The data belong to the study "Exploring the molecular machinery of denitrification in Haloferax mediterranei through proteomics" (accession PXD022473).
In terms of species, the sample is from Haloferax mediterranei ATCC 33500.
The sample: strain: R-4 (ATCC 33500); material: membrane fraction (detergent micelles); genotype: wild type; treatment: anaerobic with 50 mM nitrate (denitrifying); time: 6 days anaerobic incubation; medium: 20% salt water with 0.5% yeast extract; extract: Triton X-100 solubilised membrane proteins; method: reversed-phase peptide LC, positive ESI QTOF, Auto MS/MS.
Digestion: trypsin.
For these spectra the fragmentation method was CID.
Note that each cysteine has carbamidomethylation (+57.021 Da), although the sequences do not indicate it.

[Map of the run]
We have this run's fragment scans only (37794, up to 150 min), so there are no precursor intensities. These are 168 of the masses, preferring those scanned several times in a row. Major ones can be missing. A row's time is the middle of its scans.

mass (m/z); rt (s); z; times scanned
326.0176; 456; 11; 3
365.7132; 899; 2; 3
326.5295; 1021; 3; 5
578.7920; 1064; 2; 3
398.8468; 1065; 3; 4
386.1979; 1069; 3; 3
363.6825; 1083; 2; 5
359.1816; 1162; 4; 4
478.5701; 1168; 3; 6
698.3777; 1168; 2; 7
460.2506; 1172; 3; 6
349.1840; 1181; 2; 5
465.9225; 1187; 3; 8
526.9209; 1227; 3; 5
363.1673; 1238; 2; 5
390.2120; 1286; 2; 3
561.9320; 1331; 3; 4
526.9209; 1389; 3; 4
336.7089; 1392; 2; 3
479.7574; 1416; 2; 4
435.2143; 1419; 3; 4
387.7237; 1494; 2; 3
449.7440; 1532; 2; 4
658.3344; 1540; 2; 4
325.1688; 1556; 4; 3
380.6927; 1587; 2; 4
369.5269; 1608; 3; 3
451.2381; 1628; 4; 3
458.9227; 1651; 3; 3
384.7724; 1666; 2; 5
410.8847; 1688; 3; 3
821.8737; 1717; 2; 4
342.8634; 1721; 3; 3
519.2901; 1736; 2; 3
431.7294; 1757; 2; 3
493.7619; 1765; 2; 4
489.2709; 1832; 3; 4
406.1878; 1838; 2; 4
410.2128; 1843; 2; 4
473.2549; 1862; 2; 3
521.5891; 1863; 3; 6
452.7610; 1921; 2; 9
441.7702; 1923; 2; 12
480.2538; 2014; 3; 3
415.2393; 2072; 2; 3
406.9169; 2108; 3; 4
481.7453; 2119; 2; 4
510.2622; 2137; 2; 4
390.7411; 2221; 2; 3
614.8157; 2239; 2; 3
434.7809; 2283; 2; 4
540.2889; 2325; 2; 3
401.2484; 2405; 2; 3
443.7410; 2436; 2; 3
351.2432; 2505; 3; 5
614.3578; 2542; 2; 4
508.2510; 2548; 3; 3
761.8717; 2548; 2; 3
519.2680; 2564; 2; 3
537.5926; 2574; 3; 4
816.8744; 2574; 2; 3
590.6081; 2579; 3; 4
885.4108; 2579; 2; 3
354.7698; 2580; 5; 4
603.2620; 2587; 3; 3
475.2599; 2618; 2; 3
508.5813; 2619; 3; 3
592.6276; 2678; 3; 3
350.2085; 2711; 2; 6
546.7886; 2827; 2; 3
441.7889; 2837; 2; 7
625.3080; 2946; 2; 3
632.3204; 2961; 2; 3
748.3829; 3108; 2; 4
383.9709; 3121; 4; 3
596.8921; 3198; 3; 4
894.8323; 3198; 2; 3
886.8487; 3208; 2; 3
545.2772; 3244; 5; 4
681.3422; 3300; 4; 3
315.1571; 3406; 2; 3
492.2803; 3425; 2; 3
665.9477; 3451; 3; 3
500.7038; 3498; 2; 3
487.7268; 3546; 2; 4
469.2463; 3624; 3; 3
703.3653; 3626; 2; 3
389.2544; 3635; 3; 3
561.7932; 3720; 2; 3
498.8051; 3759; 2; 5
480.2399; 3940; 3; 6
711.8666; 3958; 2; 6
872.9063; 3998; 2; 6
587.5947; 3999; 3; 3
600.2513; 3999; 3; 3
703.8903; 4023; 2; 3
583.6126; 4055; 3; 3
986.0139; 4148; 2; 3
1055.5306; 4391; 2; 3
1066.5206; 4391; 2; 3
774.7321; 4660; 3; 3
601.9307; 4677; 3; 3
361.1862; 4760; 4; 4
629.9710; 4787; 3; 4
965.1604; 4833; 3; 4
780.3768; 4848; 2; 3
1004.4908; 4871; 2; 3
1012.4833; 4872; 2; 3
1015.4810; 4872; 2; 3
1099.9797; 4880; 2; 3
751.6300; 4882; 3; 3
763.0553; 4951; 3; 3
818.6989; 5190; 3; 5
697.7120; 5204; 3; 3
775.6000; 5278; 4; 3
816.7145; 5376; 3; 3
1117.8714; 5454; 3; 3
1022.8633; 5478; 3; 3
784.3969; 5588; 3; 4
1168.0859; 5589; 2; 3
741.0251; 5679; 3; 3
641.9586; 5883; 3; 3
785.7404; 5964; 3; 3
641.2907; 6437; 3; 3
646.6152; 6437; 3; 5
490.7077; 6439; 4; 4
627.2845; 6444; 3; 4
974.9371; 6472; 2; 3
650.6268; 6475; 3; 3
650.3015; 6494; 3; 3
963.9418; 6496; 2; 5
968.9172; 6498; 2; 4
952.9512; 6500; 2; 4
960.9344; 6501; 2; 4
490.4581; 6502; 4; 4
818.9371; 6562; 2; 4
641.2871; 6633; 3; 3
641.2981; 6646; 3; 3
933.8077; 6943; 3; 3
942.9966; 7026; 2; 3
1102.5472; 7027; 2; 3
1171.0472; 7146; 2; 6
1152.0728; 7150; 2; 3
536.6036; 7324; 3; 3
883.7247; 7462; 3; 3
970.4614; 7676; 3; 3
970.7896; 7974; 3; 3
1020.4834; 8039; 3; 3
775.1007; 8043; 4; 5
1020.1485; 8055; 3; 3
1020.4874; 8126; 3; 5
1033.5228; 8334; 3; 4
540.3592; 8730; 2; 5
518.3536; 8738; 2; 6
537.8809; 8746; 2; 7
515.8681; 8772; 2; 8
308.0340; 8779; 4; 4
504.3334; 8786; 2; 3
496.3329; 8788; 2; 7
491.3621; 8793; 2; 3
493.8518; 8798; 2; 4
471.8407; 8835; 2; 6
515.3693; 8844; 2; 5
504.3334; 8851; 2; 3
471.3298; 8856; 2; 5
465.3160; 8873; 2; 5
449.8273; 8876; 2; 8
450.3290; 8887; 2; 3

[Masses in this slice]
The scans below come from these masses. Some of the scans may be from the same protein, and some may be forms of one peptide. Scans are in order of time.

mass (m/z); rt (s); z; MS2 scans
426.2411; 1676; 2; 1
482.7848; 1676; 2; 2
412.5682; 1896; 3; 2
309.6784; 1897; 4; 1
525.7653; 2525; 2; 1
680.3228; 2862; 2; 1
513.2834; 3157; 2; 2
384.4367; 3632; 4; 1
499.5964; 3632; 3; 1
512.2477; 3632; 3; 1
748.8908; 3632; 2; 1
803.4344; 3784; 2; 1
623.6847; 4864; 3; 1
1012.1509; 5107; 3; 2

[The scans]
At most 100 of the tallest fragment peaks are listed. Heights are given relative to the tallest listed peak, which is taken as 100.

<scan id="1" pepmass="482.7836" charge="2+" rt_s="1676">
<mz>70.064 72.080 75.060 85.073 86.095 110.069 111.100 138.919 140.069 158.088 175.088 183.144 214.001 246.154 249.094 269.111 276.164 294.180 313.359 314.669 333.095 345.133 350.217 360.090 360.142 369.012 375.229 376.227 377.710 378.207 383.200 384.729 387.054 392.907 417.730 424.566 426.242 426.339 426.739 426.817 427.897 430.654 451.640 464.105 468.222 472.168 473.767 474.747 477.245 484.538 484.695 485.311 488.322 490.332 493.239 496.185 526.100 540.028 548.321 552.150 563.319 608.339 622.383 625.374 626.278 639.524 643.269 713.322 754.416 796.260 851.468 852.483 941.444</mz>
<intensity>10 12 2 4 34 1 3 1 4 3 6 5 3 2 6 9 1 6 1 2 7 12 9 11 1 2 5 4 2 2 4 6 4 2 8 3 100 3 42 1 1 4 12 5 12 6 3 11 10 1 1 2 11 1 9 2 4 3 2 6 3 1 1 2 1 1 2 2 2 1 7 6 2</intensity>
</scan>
Candidate: IPEHLVTR (very strong)
Protein: Sulfatase (yidJ, I3R1T9)
Marked peaks: y7++ at 426.242; imm(L/I) at 86.095; imm(V) at 72.080; y4 at 488.322; b4 at 477.245; imm(P) at 70.064; internal HLV at 350.217; y7-NH3++ at 417.730; y7 at 851.468; y3 at 375.229; precursor-H2O++ at 473.767; y1-NH3 at 158.088; y5 at 625.374; y6++ at 377.710; y6 at 754.416; imm(H) at 110.069; y5-NH3 at 608.339; y2 at 276.164

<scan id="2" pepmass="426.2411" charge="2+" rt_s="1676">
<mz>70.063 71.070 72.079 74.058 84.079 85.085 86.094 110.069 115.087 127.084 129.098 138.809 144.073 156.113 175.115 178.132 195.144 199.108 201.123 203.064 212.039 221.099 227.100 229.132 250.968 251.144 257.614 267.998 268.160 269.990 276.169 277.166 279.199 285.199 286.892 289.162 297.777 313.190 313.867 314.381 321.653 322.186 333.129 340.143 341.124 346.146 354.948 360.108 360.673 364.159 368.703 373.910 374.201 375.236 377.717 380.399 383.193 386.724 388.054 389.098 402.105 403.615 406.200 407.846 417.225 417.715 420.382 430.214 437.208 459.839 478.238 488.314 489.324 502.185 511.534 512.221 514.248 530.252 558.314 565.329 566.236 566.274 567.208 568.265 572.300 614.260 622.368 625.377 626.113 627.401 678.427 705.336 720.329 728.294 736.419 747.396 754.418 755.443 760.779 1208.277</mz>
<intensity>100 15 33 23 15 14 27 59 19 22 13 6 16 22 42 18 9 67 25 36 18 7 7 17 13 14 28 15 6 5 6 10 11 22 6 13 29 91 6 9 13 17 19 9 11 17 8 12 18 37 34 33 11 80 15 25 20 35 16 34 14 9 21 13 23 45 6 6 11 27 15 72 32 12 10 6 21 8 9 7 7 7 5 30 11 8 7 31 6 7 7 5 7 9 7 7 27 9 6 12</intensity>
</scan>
Compared with scan 1, the neutral mass is about 113.08 Da lighter. Recurring here: scan 1's y2, y3, y4, y5, y6 and y6++. Moved by the same mass: that scan's b4 to 364.159 (b3 here).
Candidate: PEHLVTR (strong)
Protein: Sulfatase (yidJ, I3R1T9)
Marked peaks: imm(P) at 70.063; y5++ at 313.190; y3 at 375.236; y4 at 488.314; a2 at 199.108; imm(H) at 110.069; b3 at 364.159; y6-H2O++ at 368.703; imm(V) at 72.079; y5 at 625.377; y6 at 754.418; imm(L/I) at 86.094; b3-H2O at 346.146; y6++ at 377.717; b5-H2O at 558.314; y6-H2O at 736.419; b2 at 227.100; y2 at 276.169

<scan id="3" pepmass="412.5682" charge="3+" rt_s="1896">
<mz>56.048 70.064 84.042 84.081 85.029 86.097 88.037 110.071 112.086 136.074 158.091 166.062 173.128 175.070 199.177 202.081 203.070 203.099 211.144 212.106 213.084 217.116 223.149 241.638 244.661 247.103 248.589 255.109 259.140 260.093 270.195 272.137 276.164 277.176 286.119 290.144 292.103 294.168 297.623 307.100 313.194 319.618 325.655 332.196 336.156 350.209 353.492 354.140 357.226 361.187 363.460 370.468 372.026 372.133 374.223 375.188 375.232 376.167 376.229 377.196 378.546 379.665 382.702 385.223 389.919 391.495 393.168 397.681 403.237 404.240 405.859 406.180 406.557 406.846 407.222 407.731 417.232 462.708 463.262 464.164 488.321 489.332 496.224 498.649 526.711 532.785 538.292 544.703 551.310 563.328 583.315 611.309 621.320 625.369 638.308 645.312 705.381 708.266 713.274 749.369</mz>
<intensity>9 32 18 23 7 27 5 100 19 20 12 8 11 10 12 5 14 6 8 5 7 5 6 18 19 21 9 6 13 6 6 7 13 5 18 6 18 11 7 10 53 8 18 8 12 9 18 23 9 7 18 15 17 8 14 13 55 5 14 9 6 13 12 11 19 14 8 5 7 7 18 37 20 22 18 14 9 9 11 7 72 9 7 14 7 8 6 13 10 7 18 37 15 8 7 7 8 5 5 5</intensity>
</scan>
Relative to scan 1, the neutral mass is about 271.13 Da heavier. Recurring here: scan 1's y2, y3, y4 and y5.
Candidate: DRIPEHLVTR (very strong)
Protein: Sulfatase (yidJ, I3R1T9)
Marked peaks: imm(H) at 110.071; y4 at 488.321; y3 at 375.232; y5++ at 313.194; b5 at 611.309; imm(P) at 70.064; imm(L/I) at 86.097; precursor-H2O+++ at 406.557; imm(R-NH3) at 112.086; y4++ at 244.661; b4++ at 241.638; a5 at 583.315; y9+++ at 374.223; y2 at 276.164; y2-NH3 at 259.140; y1-NH3 at 158.091; b3 at 385.223; a3 at 357.226; y7-H2O++ at 417.232; y5 at 625.369; b2 at 272.137; b2-NH3 at 255.109

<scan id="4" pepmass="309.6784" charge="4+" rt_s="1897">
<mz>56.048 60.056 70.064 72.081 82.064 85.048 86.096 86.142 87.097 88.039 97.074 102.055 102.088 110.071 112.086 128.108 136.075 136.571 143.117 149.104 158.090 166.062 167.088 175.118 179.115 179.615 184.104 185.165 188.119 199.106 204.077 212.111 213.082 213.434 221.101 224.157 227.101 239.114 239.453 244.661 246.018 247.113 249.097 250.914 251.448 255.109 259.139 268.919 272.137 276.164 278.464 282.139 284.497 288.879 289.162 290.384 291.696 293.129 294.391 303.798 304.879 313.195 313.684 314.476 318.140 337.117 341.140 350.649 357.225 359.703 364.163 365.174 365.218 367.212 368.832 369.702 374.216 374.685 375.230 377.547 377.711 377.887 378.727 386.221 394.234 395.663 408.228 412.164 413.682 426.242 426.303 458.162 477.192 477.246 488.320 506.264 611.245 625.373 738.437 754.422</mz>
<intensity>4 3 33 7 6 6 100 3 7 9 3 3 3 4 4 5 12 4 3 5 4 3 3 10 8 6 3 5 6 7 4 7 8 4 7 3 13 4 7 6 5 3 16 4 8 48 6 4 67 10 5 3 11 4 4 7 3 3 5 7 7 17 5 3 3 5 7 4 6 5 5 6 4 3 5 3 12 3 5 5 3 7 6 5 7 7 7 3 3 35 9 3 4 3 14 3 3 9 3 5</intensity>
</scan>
Same neutral mass as scan 3, at another charge and at about the same time. The peaks in common include scan 3's b2, y2, y3, y4, y4++, y5, y5++ and y9+++.
Candidate: DRIPEHLVTR (very strong)
Protein: Sulfatase (yidJ, I3R1T9)
Marked peaks: imm(L/I) at 86.096; b2 at 272.137; b2-NH3 at 255.109; y7++ at 426.242; imm(P) at 70.064; y5++ at 313.195; y4 at 488.320; internal PE at 227.101; y9+++ at 374.216; y7+++ at 284.497; y2 at 276.164; y1 at 175.118; a1 at 88.039; y5 at 625.373; y3-H2O++ at 179.115; imm(V) at 72.081; internal PE-CO at 199.106; a3 at 357.225; y3++ at 188.119; y2-NH3 at 259.139; y4++ at 244.661; y3 at 375.230; y6 at 754.422; imm(H) at 110.071; imm(R-NH3) at 112.086; y1-NH3 at 158.090; b2++ at 136.571; b3-H2O++ at 184.104; b6++ at 374.685; y6++ at 377.711; b3-H2O at 367.212; internal IPEH at 477.246; imm(E) at 102.055

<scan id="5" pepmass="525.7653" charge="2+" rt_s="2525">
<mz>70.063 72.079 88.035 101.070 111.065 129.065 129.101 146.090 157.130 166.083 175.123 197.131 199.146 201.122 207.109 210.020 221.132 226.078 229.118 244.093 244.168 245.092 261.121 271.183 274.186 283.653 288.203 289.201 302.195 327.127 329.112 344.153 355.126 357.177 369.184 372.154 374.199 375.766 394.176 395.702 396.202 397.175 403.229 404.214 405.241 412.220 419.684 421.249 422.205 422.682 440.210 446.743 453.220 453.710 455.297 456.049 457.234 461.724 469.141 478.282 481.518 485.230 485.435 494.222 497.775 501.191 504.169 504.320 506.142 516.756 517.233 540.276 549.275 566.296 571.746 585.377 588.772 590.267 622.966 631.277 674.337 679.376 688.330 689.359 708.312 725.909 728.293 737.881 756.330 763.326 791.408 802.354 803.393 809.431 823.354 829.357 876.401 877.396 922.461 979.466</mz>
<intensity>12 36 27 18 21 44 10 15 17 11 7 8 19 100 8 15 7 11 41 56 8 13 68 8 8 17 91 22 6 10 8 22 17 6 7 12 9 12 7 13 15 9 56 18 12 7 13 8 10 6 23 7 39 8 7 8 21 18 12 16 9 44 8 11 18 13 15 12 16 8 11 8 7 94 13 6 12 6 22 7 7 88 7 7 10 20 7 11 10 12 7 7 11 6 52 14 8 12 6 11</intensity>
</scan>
Candidate: AGDQLYDIR (very strong)
Protein: Sulfatase (yidJ, I3R1T9)
Marked peaks: y4 at 566.296; y2 at 288.203; y5 at 679.376; y3 at 403.229; b3 at 244.093; b5 at 485.230; b2 at 129.065; y7-NH3++ at 453.220; a4 at 344.153; a2 at 101.070; y6++ at 404.214; y4++ at 283.653; b4-NH3 at 355.126; y6-NH3++ at 395.702; b4 at 372.154; b7 at 763.326; b3-H2O at 226.078; y8 at 979.466; b8 at 876.401; precursor-H2O++ at 516.756; y4-NH3 at 549.275; b6-NH3 at 631.277; internal DQL at 357.177; y7 at 922.461

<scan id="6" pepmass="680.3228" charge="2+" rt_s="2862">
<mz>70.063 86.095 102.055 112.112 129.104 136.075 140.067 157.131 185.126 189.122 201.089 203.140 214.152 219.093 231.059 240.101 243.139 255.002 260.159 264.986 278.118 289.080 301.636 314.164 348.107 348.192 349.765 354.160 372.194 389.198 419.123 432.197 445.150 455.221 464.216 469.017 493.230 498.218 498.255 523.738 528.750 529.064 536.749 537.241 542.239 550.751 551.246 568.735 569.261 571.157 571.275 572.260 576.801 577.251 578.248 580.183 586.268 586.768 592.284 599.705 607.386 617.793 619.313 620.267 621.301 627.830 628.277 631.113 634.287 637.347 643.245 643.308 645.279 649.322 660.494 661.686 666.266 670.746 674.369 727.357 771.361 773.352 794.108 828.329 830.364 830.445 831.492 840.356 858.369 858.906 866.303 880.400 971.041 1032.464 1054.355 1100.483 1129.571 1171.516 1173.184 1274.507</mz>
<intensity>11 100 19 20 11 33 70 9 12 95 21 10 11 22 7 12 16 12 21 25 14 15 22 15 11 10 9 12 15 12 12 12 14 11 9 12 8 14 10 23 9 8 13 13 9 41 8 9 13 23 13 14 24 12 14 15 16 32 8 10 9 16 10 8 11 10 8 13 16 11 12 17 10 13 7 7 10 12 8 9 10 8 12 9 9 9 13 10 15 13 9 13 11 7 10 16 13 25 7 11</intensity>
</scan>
Candidate: DDVDREQLEALG (very strong)
Protein: Sulfatase (yidJ, I3R1T9)
Marked peaks: imm(L/I) at 86.095; y2 at 189.122; b9++ at 550.751; b10 at 1171.516; y3 at 260.159; imm(E) at 102.055; b9 at 1100.483; b10++ at 586.268; b11-NH3++ at 634.287; b7 at 858.369; b4 at 445.150; y10 at 1129.571; b10-H2O++ at 577.251; y4 at 389.198; b7-H2O at 840.356; b9-NH3++ at 542.239; a7 at 830.364; b2 at 231.059

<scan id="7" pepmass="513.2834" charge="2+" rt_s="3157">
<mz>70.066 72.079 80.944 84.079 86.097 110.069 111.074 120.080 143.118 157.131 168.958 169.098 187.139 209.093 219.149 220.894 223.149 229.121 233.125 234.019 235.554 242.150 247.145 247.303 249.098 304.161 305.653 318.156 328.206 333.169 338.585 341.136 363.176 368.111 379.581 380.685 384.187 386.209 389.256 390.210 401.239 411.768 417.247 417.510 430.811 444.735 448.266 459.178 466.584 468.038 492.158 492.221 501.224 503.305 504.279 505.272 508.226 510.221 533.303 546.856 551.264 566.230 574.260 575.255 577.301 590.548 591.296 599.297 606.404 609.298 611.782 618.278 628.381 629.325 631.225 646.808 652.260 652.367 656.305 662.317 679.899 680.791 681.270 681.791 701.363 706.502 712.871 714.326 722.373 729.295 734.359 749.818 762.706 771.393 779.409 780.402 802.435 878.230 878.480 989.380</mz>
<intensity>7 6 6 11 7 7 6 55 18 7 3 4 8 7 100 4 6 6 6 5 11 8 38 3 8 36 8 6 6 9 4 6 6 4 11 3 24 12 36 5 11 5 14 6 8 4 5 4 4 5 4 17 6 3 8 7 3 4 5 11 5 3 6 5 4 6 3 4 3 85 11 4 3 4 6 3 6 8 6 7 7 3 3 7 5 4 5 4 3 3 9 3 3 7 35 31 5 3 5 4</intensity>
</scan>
Candidate: FVGIPQHEV (strong)
Protein: Cytochrome C oxidase subunit I (HFX_1737, I3R5D3)
Marked peaks: a2 at 219.149; y5 at 609.298; imm(F) at 120.080; b2 at 247.145; b3 at 304.161; b7 at 779.409; y3 at 384.187; internal PQHE at 492.221; b4 at 417.247; imm(P) at 70.066; imm(L/I) at 86.097; imm(H) at 110.069; imm(V) at 72.079; y2-H2O at 229.121; internal PQH at 363.176; y8 at 878.480; b7++ at 390.210; y5-H2O at 591.296; y6 at 722.373

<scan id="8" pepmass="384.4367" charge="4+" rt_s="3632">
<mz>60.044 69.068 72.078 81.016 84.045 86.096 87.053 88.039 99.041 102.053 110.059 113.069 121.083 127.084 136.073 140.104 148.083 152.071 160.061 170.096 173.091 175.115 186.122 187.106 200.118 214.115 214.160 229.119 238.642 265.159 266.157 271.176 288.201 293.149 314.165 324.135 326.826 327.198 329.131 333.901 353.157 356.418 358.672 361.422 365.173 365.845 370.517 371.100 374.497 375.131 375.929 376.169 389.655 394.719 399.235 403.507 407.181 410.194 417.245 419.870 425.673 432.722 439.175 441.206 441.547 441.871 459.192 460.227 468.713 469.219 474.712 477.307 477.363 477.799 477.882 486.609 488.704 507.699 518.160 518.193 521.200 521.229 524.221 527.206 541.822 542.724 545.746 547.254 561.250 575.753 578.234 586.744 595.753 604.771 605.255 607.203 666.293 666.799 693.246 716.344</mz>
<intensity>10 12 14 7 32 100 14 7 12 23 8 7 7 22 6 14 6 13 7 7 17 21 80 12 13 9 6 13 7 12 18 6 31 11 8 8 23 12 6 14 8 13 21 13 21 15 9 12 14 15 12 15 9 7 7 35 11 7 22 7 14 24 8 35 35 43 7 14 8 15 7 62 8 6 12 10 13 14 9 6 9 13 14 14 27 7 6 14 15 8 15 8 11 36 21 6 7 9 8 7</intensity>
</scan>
Candidate: no confident match

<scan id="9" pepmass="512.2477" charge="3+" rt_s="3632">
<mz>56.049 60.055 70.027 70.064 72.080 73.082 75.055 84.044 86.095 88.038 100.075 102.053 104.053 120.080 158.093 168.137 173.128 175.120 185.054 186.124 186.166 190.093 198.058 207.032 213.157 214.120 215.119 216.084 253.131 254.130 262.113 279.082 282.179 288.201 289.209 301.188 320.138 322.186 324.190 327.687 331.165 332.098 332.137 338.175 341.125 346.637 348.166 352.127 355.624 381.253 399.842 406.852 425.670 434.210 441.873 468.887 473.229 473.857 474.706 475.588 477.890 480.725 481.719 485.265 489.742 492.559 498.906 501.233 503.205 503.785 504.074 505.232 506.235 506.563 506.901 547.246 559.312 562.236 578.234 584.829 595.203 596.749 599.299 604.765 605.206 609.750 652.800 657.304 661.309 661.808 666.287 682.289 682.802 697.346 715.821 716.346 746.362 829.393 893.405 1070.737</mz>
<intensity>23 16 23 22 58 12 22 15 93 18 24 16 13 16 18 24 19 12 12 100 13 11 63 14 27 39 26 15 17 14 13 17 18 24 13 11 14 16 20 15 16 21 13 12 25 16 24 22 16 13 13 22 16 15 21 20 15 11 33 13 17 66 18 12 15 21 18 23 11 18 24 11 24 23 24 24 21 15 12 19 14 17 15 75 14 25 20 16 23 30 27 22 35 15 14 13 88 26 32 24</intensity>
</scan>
Candidate: NVIDDNPAVAAELR and a potassium ion in place of a proton (+37.956 Da), position not fixed by the fragments (very weak)
Protein: Sulfatase (yidJ, I3R1T9), if the peptide is right
Marked peaks: a2 at 186.124; imm(L/I) at 86.095; y11++ at 604.765; imm(V) at 72.080; b2 at 214.120; y12++ isotope at 661.808; precursor-H2O+++ at 506.235; y2 at 288.201; precursor-NH3+++ isotope at 506.901; y10++ at 547.246; precursor-NH3+++ at 506.563; y12++ at 661.309; imm(P) at 70.064; y5 at 559.312; y12-NH3++ at 652.800; y1-NH3 at 158.093; imm(D) at 88.038; imm(E) at 102.053; imm(E-H2O) at 84.044; b5 at 595.203; y1 at 175.120

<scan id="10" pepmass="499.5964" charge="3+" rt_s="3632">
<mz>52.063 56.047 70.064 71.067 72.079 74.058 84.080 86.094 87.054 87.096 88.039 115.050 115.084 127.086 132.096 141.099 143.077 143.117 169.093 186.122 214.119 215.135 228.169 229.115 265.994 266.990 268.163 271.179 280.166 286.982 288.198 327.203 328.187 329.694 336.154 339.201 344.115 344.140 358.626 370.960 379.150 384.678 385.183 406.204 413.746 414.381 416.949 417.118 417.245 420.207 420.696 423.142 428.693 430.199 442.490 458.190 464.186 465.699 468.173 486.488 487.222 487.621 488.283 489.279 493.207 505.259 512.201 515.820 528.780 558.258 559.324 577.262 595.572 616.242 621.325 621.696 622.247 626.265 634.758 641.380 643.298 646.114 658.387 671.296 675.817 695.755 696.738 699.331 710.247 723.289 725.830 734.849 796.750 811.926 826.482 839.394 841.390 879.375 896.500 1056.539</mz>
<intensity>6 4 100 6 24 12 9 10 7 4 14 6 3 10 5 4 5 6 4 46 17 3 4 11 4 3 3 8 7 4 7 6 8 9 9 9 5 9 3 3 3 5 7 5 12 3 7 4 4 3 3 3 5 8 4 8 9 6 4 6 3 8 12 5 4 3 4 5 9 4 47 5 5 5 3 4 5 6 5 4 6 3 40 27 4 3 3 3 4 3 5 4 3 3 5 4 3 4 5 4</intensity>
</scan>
Candidate: NVIDDNPAVAAELR (very strong)
Protein: Sulfatase (yidJ, I3R1T9)
Marked peaks: imm(P) at 70.064; y5 at 559.324; a2 at 186.122; y6 at 658.387; b6 at 671.296; imm(V) at 72.079; b2 at 214.119; imm(D) at 88.039; y8++ at 413.746; y4 at 488.283; imm(L/I) at 86.094; y6++ at 329.694; internal PAVA at 339.201; internal IDDN at 458.190; internal VID at 328.187; y2-NH3 at 271.179; y5++ at 280.166; a1 at 87.054; y2 at 288.198; imm(P) isotope at 71.067; b3 at 327.203; y8 at 826.482; b8 at 839.394; y3 at 417.245

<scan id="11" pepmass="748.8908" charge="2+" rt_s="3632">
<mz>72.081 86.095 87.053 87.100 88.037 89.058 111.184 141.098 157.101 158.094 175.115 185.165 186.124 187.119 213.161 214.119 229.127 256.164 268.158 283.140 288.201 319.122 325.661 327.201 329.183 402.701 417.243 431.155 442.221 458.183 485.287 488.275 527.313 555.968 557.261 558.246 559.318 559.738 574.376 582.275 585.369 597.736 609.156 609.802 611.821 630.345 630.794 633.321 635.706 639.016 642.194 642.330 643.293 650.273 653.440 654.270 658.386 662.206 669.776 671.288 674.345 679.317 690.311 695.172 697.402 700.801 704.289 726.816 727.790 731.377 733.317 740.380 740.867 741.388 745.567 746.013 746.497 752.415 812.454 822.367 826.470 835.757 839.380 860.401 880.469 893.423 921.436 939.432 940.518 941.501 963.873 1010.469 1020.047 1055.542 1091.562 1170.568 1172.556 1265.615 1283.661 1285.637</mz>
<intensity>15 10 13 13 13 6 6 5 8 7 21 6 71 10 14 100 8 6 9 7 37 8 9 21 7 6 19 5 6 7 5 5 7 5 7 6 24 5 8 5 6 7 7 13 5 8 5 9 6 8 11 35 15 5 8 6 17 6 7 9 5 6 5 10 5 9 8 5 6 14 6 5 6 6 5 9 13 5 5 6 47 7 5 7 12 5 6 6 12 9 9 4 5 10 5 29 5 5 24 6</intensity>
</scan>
Same neutral mass as scan 10, at another charge and at about the same time. Recurring here: that scan's b6, b8, y2, y3, y4, y5, y6 and y8.
Candidate: NVIDDNPAVAAELR (very strong)
Protein: Sulfatase (yidJ, I3R1T9)
Marked peaks: b2 at 214.119; a2 at 186.124; y8 at 826.470; y2 at 288.201; y12++ at 642.330; y11 at 1170.568; y12 at 1283.661; y5 at 559.318; b3 at 327.201; y1 at 175.115; y3 at 417.243; y6 at 658.386; imm(V) at 72.081; imm(D) at 88.037; y9 at 940.518; y10 at 1055.542; imm(L/I) at 86.095; b6 at 671.288; y12-H2O++ at 633.321; b5 at 557.261; internal IDDN at 458.183; internal NPA at 283.140; y1-NH3 at 158.094; b4 at 442.221; b8-NH3 at 822.367; b9-NH3 at 921.436; b6-NH3 at 654.270; y4 at 488.275; b8 at 839.380; precursor-NH3++ at 740.380

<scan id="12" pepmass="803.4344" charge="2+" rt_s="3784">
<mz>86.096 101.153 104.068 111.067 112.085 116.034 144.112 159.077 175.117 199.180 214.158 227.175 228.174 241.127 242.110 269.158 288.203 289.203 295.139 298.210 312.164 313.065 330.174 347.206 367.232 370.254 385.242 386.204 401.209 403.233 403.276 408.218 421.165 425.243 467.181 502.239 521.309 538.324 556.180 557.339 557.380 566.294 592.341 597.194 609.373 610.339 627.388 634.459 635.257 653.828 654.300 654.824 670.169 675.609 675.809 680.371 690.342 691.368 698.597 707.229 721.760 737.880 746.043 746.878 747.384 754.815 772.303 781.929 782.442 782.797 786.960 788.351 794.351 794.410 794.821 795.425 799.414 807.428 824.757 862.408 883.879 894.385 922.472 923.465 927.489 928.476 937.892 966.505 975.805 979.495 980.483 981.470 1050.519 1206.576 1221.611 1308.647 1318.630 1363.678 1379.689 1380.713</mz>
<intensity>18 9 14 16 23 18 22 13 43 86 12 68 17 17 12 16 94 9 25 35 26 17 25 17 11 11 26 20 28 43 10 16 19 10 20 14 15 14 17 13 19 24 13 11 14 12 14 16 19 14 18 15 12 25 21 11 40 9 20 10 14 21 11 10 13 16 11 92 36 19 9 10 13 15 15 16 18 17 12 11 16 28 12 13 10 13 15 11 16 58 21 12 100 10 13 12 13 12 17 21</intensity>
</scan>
Against scan 5, this peptide measures about 555.34 Da heavier. The peaks in common include that scan's y2, y3, y4 and y7. Moved by the same mass: that scan's b4 to 927.489 (b9 here).
Candidate: LIASK[Carbamyl]AGDQLYDIR (strong)
Protein: Sulfatase (yidJ, I3R1T9)
Marked peaks: y9 at 1050.519; y2 at 288.203; a2 at 199.180; b2 at 227.175; y8 at 979.495; y3 at 403.233; y1 at 175.117; y12++ at 690.342; b3 at 298.210; internal ASK[Carbamyl]-H2O at 312.164; b4 at 385.242; internal ASK[Carbamyl] at 330.174; y4 at 566.294; y13-H2O++ at 737.880; y3-NH3 at 386.204; imm(L/I) at 86.096; y12 at 1379.689; y6 at 807.428; y11++ at 654.824; b5-H2O at 538.324; b6 at 627.388; b6-H2O at 609.373; internal AS at 159.077; y10 at 1221.611; y13++ isotope at 747.384; y7 at 922.472; y11 at 1308.647; b4-H2O at 367.232; y13++ at 746.878; b9 at 927.489

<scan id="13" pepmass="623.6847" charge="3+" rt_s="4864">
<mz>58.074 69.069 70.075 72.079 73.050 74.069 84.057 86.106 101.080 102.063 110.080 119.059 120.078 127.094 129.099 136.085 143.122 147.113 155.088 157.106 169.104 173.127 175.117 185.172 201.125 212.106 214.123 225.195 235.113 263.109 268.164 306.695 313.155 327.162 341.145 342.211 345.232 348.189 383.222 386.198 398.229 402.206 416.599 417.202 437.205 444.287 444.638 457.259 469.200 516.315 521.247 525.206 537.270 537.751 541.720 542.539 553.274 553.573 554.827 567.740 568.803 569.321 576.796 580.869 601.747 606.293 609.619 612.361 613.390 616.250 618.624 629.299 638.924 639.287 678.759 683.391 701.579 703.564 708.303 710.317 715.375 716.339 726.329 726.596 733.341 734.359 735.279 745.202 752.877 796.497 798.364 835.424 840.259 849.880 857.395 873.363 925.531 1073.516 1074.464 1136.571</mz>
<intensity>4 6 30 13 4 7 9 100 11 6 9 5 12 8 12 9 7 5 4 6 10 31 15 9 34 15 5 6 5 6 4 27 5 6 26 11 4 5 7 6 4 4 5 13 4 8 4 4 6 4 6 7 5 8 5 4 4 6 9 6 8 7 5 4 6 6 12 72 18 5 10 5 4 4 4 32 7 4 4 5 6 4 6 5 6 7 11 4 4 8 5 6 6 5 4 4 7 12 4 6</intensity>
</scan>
Candidate: TVFSLGQPNEIAPAVAVR (strong)
Protein: Sulfatase (yidJ, I3R1T9)
Marked peaks: b2 at 201.125; a2 at 173.127; y6++ at 306.695; y1 at 175.117; imm(V) at 72.079; imm(F) at 120.078; b10 at 1073.516; y7++ at 342.211; y8 at 796.497; y4 at 444.287; y9 at 925.531; y1-H2O at 157.106; b7-H2O at 715.375; b3 at 348.189

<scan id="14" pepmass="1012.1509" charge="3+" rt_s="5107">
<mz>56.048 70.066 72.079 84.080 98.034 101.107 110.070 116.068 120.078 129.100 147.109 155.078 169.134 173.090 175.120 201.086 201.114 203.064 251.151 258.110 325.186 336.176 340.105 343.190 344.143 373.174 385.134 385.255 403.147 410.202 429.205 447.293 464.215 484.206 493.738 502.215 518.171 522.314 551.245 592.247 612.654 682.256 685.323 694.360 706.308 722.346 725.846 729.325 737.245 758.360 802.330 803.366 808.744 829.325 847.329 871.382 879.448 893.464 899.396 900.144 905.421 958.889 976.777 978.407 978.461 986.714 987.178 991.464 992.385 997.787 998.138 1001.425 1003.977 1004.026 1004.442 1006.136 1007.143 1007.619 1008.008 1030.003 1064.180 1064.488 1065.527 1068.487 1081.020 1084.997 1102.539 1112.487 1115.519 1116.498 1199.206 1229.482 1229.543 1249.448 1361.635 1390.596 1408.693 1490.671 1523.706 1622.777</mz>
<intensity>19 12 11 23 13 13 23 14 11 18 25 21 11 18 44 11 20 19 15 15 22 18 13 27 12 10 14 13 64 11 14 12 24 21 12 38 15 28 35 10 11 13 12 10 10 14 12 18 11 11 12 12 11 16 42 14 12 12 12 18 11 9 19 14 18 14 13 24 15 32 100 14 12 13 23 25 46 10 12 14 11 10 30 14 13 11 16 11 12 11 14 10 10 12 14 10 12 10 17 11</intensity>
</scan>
Candidate: no peptide assigned

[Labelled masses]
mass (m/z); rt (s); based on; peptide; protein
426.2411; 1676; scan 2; PEHLVTR; yidJ
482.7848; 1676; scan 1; IPEHLVTR; yidJ
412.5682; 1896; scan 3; DRIPEHLVTR; yidJ
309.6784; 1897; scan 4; DRIPEHLVTR; yidJ
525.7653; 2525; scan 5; AGDQLYDIR; yidJ
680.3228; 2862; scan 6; DDVDREQLEALG; yidJ
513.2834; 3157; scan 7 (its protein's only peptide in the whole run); FVGIPQHEV; Cytochrome C oxidase subunit I (I3R5D3) (rests on one peptide)
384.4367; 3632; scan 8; no label; -
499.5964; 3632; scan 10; NVIDDNPAVAAELR; yidJ
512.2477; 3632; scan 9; NVIDDNPAVAAELR with a potassium ion in place of a proton (+37.956 Da) (unlocalised) (only a guess); yidJ, if the peptide is right
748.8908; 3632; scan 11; NVIDDNPAVAAELR; yidJ
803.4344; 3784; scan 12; LIASK[Carbamyl]AGDQLYDIR; yidJ
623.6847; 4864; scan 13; TVFSLGQPNEIAPAVAVR; yidJ
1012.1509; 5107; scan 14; no label; -

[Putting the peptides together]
- Scans 1, 2, 3, 4, 5, 6, 10, 11, 12 and 13: 8 peptides of Sulfatase (yidJ, I3R1T9). These scans cover residues 364-381, 387-400, 408-431 and 441-452 of its 458 residues. Scan 9 may belong here too.